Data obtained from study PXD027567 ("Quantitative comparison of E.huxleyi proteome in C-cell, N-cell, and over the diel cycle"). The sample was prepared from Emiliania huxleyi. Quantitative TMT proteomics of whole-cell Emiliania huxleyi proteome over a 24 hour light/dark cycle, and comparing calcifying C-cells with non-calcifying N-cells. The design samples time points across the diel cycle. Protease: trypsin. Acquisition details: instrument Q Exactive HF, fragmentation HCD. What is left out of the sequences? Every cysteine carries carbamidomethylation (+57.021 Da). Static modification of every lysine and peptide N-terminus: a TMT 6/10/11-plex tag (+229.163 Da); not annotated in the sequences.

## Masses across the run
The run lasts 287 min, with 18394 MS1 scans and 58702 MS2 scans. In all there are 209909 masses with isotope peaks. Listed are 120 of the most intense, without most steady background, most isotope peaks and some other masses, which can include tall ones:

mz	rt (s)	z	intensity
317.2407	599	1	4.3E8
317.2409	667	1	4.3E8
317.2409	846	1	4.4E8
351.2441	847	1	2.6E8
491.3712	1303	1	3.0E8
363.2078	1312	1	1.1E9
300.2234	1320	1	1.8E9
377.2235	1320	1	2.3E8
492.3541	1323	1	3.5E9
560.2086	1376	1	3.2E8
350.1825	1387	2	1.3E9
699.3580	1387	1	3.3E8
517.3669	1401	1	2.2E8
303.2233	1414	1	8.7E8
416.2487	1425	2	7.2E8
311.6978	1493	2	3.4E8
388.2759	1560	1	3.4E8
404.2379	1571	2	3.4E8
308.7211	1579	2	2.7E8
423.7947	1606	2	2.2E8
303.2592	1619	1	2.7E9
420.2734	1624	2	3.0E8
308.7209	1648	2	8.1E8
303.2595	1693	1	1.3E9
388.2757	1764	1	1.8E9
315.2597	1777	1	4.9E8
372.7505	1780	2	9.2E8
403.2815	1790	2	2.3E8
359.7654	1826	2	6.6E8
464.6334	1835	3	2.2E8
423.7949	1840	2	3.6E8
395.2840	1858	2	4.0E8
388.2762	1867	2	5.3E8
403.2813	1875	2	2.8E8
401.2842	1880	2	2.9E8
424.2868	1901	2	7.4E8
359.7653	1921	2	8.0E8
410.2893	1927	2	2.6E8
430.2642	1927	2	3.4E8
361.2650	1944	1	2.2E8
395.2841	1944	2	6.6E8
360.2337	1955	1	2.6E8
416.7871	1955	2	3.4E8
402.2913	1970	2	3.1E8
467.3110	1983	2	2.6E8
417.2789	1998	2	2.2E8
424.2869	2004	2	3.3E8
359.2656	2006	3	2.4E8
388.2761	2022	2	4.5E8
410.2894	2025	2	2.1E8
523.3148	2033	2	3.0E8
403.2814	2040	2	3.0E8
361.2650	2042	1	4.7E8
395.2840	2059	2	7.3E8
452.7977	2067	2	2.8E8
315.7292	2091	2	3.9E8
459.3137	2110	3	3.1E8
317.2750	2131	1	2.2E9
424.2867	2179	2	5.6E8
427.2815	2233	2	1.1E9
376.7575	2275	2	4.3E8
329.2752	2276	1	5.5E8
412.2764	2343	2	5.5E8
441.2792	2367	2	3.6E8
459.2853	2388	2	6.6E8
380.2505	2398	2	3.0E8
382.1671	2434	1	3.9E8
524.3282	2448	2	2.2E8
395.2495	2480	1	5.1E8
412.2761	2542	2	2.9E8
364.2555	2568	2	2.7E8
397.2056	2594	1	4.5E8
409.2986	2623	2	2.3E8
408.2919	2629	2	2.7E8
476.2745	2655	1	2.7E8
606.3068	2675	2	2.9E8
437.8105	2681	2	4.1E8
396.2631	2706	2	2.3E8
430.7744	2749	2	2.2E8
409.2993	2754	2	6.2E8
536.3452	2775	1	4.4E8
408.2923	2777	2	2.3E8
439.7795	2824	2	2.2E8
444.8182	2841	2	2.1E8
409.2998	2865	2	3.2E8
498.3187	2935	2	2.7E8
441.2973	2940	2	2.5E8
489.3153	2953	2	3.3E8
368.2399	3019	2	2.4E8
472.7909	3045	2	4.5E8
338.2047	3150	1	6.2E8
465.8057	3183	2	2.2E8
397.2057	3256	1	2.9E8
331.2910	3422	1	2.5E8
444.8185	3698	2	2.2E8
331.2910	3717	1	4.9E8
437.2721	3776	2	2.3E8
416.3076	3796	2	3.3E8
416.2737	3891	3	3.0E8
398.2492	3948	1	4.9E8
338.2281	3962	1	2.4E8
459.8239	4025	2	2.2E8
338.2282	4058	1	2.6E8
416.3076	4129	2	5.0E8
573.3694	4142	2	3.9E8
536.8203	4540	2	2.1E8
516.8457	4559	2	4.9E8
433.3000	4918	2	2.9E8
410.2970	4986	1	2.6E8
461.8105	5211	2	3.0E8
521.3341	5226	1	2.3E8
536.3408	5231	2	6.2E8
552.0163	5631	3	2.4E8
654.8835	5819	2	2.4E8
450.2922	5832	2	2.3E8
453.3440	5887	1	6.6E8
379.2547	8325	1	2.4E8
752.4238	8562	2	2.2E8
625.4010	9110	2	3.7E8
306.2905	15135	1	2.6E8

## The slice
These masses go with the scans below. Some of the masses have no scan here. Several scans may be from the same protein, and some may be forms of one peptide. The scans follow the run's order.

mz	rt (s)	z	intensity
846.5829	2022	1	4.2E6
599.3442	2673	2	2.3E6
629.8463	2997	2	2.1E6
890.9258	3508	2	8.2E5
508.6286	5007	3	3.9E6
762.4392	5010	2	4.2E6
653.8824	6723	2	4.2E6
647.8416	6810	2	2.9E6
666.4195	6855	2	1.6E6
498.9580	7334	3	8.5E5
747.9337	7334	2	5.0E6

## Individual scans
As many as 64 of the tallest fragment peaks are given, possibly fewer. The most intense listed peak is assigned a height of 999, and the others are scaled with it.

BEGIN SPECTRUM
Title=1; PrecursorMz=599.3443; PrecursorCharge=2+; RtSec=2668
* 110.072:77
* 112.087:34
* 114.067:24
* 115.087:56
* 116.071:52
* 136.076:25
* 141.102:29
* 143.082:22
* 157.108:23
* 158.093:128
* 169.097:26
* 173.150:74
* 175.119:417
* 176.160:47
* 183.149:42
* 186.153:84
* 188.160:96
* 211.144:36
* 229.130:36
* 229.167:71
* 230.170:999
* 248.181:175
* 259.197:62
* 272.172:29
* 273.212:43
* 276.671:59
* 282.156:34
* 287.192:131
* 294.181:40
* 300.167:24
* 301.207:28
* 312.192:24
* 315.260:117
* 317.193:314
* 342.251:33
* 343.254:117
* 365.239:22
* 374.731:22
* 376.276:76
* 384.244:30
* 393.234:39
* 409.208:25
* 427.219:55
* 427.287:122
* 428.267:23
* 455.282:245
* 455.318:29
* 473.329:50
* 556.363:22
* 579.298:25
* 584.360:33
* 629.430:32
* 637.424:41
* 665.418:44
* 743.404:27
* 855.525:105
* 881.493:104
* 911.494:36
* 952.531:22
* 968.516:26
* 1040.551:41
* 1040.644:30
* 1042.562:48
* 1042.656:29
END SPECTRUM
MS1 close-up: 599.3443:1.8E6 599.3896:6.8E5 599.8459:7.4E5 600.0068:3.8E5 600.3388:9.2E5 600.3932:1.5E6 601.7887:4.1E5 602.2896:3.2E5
Peak assignments: y1 +R (175.119), y3 +AA (317.193), y7 (743.404), y9 +PA (911.494), b1 +G (287.192), b2 +P (384.244), b3 +A (455.282), b5 +PL (665.418), b7 +TD (881.493), b8 +A (952.531), y1-H2O (157.108), y1-NH3 (158.093), y2-NH3 (229.130), y3-NH3 (300.167), a1 (259.197), a3 (427.287), a5 (637.424), int. PLT-H2O (294.181), int. PLT (312.192), int. PLTD (427.219), R-NH3 immonium (112.087), intact tag (230.170)
Proposed peptides: {"GPAPLTDAAR": 0.99}

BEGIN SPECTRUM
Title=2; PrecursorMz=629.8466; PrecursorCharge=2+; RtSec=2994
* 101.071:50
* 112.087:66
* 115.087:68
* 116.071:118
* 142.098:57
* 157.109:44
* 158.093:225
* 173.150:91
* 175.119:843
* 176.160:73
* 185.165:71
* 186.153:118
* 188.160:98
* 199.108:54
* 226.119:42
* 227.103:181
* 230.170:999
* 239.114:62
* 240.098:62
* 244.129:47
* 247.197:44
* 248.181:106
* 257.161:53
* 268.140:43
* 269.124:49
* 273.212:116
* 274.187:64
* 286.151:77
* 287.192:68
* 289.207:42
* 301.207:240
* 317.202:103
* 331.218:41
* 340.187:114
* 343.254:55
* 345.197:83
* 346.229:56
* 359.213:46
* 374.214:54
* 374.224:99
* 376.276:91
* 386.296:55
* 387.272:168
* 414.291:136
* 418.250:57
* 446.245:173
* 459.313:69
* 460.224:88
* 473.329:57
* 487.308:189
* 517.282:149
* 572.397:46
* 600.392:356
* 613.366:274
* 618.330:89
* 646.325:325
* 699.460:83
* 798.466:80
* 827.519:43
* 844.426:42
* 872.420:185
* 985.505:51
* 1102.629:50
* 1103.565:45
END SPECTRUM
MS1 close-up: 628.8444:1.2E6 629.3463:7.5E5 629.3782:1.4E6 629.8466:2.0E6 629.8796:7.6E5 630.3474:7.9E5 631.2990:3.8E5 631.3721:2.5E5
Peak assignments: y1 +R (175.119), y2 +V (274.187), y3 +L (387.272), y5 +PE (613.366), b1 +S (317.202), b2 +E (446.245), b3 +A (517.282), b4 +E (646.325), b6 +PE (872.420), b7 +L (985.505), y1-H2O (157.109), y1-NH3 (158.093), y2-NH3 (257.161), a1 (289.207), a2 (418.250), a4 (618.330), a6 (844.426), int. PEL (340.187), R-NH3 immonium (112.087), intact tag (230.170)
Proposed peptides: {"SEAEPELVR": 0.99}

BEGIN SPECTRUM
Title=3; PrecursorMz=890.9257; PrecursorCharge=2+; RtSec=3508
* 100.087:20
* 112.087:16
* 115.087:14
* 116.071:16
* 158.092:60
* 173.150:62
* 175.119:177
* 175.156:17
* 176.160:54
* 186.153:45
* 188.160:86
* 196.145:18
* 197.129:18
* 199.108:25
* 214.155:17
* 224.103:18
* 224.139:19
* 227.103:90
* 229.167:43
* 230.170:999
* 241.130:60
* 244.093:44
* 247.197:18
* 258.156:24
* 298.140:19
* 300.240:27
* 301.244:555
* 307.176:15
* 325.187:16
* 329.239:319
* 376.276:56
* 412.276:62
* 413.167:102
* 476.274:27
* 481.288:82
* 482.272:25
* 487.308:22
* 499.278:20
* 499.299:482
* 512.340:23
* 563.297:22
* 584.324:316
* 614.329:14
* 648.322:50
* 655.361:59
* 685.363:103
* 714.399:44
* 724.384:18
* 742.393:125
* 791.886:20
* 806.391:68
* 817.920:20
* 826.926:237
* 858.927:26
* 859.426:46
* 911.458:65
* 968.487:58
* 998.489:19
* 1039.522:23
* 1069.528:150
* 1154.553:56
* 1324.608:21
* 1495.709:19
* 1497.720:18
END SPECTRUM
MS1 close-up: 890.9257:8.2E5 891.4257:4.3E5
Peak assignments: y1 +R (175.119), y4 +QLM(ox) (563.297), b1 +V (329.239), b2 +M(ox) (476.274), b4 +GD (648.322), b6 +AS (806.391), y1-NH3 (158.092), y2-CH4SO (258.156), y4-CH4SO (499.299), y5-CH4SO (614.329), y6-CH4SO (685.363), y8-CH4SO (911.458), y9-CH4SO (998.489), y10-CH4SO (1069.528), b2-CH4SO (412.276), b4-CH4SO (584.324), b5-CH4SO (655.361), b6-CH4SO (742.393), b8-CH4SO (968.487), b9-CH4SO (1039.522), b10-CH4SO (1154.553), a1 (301.244), p-CH4SO^2 (858.927), int. GDA (244.093), int. PEA (298.140), int. PEAD (413.167), R-NH3 immonium (112.087), intact tag (230.170), p-CH4SO^2 iso1 (859.426)
Proposed peptides: {"VM(ox)GDASPEADQLM(ox)R": 0.65}

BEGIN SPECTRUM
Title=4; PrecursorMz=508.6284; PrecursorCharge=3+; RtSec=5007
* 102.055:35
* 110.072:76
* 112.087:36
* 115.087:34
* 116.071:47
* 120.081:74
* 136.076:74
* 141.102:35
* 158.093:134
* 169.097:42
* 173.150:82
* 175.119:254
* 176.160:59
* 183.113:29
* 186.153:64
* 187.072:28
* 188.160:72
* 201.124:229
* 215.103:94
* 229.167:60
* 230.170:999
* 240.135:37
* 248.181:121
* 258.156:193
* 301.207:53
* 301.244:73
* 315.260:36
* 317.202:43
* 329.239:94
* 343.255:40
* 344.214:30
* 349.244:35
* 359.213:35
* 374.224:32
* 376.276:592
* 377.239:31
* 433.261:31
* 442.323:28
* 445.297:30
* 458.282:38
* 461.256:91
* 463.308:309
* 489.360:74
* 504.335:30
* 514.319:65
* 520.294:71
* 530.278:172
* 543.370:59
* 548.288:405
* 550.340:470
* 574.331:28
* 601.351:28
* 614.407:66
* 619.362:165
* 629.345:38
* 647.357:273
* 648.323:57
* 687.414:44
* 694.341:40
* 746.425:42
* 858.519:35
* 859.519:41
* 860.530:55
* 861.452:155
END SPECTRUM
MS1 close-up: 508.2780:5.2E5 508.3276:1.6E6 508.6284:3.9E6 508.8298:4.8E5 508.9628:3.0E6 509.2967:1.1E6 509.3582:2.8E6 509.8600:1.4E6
Peak assignments: y1 +K (376.276), y2 +S (463.308), y3 +S (550.340), b1 +S (317.202), b2 +G (374.224), b3 +S (461.256), b4 +S (548.288), b5 +V (647.357), b6 +V (746.425), b7 +D (861.452), y2-H2O (445.297), b4-H2O (530.278), b5-H2O (629.345), a3 (433.261), a4 (520.294), a5 (619.362), intact tag (230.170)
Proposed peptides: {"SGSSVVDISSK": 0.99}

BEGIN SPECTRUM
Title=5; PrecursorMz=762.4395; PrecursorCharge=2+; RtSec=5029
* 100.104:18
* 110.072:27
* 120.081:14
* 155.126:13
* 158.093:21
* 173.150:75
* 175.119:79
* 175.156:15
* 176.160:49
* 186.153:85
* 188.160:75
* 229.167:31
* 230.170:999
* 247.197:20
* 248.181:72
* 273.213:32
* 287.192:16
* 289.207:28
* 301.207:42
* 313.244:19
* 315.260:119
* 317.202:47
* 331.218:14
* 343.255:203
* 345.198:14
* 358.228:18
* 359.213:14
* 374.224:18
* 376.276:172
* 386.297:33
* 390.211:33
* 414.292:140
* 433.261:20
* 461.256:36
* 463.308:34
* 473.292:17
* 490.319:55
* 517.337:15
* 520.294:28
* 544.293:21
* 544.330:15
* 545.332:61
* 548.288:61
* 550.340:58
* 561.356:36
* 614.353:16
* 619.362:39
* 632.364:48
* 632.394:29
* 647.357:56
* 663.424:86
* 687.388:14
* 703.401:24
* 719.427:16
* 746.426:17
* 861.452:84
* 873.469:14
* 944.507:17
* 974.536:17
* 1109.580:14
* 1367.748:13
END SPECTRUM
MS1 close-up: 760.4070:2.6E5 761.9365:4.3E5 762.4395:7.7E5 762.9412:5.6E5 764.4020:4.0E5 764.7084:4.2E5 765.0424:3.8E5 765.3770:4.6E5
The same neutral mass as scan 4, in a different charge state and at about the same time. Recurring here: scan 4's b3, b4, b5, b6, b7, y1, y2 and y3.
Peak assignments: y1 +K (376.276), y2 +S (463.308), y3 +S (550.340), y4 +I (663.424), b1 +S (317.202), b2 +G (374.224), b3 +S (461.256), b4 +S (548.288), b5 +V (647.357), b6 +V (746.426), b7 +D (861.452), b8 +I (974.536), a1 (289.207), a3 (433.261), a4 (520.294), a5 (619.362), intact tag (230.170)
Proposed peptides: {"SGSSVVDISSK": 0.99}

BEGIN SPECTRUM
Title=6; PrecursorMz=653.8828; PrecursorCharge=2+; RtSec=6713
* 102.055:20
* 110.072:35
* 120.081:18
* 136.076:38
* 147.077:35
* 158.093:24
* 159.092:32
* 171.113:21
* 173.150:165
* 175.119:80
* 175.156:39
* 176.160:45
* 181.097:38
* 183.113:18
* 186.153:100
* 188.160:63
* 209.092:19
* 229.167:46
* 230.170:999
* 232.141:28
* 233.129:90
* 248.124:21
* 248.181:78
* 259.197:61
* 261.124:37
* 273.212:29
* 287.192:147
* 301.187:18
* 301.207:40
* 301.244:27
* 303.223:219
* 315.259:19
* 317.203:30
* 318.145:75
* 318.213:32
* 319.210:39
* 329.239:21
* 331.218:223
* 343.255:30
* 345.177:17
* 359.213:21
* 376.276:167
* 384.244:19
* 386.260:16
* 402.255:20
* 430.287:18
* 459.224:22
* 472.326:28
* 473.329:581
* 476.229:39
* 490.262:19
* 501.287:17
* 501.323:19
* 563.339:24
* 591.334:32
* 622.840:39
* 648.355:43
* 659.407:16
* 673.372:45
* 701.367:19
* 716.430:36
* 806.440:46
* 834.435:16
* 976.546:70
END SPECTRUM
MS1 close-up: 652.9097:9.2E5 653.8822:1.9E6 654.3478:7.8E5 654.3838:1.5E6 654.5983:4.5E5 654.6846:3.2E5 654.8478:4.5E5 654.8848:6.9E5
Peak assignments: y1 +K (376.276), y2 +P (473.329), y3 +W (659.407), y4 +G (716.430), y6 +PY (976.546), b1 +T (331.218), b3 +PY (591.334), b4 +G (648.355), b5 +W (834.435), a1 (303.223), a3 (563.339), a5 (806.440), int. PYG (318.145), Y immonium (136.076), W immonium (159.092), intact tag (230.170)
Proposed peptides: {"TPYGWPK": 0.95}

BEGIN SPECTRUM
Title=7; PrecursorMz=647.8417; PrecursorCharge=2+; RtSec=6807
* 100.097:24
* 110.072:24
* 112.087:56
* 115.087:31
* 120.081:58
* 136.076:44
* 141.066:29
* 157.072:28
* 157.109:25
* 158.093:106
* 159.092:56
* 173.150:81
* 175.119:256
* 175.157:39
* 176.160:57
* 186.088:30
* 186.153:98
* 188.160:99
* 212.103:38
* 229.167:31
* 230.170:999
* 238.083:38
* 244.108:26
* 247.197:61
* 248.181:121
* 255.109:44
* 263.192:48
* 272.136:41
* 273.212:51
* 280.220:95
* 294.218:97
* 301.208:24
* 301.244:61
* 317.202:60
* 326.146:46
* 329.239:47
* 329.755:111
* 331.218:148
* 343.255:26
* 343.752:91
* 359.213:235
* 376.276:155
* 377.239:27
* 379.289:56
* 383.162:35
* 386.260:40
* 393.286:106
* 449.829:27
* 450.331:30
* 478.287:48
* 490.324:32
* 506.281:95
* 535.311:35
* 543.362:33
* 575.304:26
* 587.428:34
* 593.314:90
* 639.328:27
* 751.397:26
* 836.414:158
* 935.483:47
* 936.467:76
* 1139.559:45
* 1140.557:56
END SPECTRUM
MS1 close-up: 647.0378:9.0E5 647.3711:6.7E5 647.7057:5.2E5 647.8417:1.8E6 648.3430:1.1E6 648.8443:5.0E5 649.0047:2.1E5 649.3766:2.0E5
Peak assignments: y1 +R (175.119), y8 (936.467), b1 +E (359.213), b2 +F (506.281), b3 +S (593.314), b5 +WG (836.414), b6 +V (935.483), y1-H2O (157.109), y1-NH3 (158.093), y2-NH3 (272.136), b3-H2O (575.304), a1 (331.218), a2 (478.287), p-NH3^2 (639.328), R-NH3 immonium (112.087), F immonium (120.081), W immonium (159.092), intact tag (230.170)
Proposed peptides: {"EFSWGVANR": 0.99}

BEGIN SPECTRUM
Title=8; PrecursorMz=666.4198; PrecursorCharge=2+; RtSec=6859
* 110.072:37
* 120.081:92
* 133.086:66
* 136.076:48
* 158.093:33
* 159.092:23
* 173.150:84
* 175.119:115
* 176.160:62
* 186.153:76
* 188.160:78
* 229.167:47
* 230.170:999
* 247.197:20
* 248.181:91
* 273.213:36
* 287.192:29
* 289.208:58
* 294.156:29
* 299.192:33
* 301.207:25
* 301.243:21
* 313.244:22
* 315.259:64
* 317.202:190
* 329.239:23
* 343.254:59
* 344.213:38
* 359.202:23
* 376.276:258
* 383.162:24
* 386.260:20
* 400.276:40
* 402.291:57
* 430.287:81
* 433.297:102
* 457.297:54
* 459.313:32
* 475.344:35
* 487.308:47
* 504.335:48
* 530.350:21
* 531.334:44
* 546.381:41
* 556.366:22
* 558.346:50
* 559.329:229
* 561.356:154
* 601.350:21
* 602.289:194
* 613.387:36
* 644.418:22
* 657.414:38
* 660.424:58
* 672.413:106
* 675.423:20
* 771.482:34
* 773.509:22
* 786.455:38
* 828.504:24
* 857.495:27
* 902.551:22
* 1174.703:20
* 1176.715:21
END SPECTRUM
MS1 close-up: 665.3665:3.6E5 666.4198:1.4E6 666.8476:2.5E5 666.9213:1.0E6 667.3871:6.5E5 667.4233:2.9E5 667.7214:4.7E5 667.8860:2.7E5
Peak assignments: y1 +K (376.276), y2 +V (475.344), y3 +A (546.381), y4 +E (675.423), b1 +L (343.254), b2 +G (400.276), b3 +S (487.308), b4 +A (558.346), b5 +V (657.414), b6 +E (786.455), b7 +A (857.495), y6-NH3 (828.504), a1 (315.259), a3 (459.313), a4 (530.350), intact tag (230.170)
Proposed peptides: {"LGSAVEAVK": 0.95}

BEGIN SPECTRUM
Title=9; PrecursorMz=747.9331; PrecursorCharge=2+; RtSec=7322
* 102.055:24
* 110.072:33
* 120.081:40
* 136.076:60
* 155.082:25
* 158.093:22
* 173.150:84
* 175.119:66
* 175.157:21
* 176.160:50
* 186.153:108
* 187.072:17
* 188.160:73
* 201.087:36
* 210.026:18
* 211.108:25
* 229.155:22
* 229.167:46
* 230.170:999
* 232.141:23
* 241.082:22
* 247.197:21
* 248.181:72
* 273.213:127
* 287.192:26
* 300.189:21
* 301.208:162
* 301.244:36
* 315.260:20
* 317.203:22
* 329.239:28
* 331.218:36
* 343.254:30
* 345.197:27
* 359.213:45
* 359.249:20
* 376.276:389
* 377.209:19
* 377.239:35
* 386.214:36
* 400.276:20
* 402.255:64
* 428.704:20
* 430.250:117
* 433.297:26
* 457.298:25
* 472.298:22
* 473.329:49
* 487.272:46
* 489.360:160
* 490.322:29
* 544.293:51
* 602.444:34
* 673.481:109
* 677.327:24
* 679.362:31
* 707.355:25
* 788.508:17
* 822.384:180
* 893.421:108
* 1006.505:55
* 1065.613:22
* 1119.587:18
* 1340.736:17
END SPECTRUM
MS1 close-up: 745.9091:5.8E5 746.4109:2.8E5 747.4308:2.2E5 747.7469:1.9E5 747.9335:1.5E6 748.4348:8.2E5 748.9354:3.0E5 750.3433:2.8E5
Peak assignments: y1 +K (376.276), y2 +L (489.360), y3 +I (602.444), y4 +A (673.481), y5 +D (788.508), y8 +GGY (1065.613), b1 +A (301.208), b2 +E (430.250), b3 +G (487.272), b4 +G (544.293), b5 +Y (707.355), b6 +D (822.384), b7 +A (893.421), b8 +I (1006.505), b9 +L (1119.587), y1-NH3 (359.249), a1 (273.213), a2 (402.255), a5 (679.362), int. EG (187.072), E immonium (102.055), Y immonium (136.076), intact tag (230.170)
Proposed peptides: {"AEGGYDAILK": 0.99}

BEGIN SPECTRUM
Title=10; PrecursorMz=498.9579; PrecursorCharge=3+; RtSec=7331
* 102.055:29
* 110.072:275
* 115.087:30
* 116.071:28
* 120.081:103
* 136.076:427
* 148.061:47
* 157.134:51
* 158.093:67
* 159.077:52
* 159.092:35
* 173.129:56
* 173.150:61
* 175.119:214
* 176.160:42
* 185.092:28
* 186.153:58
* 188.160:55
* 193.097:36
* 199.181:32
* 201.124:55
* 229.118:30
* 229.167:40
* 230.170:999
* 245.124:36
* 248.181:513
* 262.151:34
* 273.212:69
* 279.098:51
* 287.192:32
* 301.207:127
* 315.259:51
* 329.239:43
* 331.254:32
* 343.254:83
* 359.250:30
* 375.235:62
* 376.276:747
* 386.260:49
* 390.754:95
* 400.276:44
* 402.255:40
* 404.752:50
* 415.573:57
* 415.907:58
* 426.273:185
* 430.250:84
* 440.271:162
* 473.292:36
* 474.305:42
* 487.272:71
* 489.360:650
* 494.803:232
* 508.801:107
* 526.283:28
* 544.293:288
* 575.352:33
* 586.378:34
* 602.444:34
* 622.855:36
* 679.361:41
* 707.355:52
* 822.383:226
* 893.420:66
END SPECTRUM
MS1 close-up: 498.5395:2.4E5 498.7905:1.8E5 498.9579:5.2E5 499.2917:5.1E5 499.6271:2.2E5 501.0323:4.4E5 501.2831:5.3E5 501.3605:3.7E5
The same neutral mass as scan 9, at another charge and at about the same time. Recurring here: scan 9's b3, b4, b5, b6, b7, y1, y2 and y3.
Peak assignments: y1 +K (376.276), y2 +L (489.360), y3 +I (602.444), b1 +A (301.207), b2 +E (430.250), b3 +G (487.272), b4 +G (544.293), b5 +Y (707.355), b6 +D (822.383), b7 +A (893.420), y1-NH3 (359.250), b4-H2O (526.283), a1 (273.212), a2 (402.255), a5 (679.361), E immonium (102.055), Y immonium (136.076), intact tag (230.170)
Proposed peptides: {"AEGGYDAILK": 0.99}

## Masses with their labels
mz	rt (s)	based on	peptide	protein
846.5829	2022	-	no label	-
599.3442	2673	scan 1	GPAPLTDAAR	NADH dehydrogenase [ubiquinone] 1 alpha subcomplex subunit 11 (R1CUZ9)
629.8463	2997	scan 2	SEAEPELVR	NADH dehydrogenase [ubiquinone] 1 alpha subcomplex subunit 11 (R1CUZ9)
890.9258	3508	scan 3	VM(ox)GDASPEADQLM(ox)R (uncertain)	Thioredoxin domain-containing protein (A0A7S3S0W1), if the peptide is right
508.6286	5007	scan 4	SGSSVVDISSK	Thioredoxin domain-containing protein (A0A7S3S0W1)
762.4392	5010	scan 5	SGSSVVDISSK	Thioredoxin domain-containing protein (A0A7S3S0W1)
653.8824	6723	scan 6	TPYGWPK	GLN1
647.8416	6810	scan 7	EFSWGVANR	GLN1
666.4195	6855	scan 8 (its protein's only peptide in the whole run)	LGSAVEAVK	Uncharacterized protein (A0A7S3RZB5) (rests on one peptide)
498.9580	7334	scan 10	AEGGYDAILK	a variant or close relative of GLN1
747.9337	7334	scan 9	AEGGYDAILK	a variant or close relative of GLN1

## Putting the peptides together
- Scans 1 and 2: 2 peptides of NADH dehydrogenase [ubiquinone] 1 alpha subcomplex subunit 11 (EMIHUDRAFT_453530, R1CUZ9). These scans cover residues 17-25 and 53-62 of its 141 residues.
- Scans 6, 7, 9 and 10: 3 peptides of Glutamine synthetase (GLN1, R1CP56) or of its close relatives.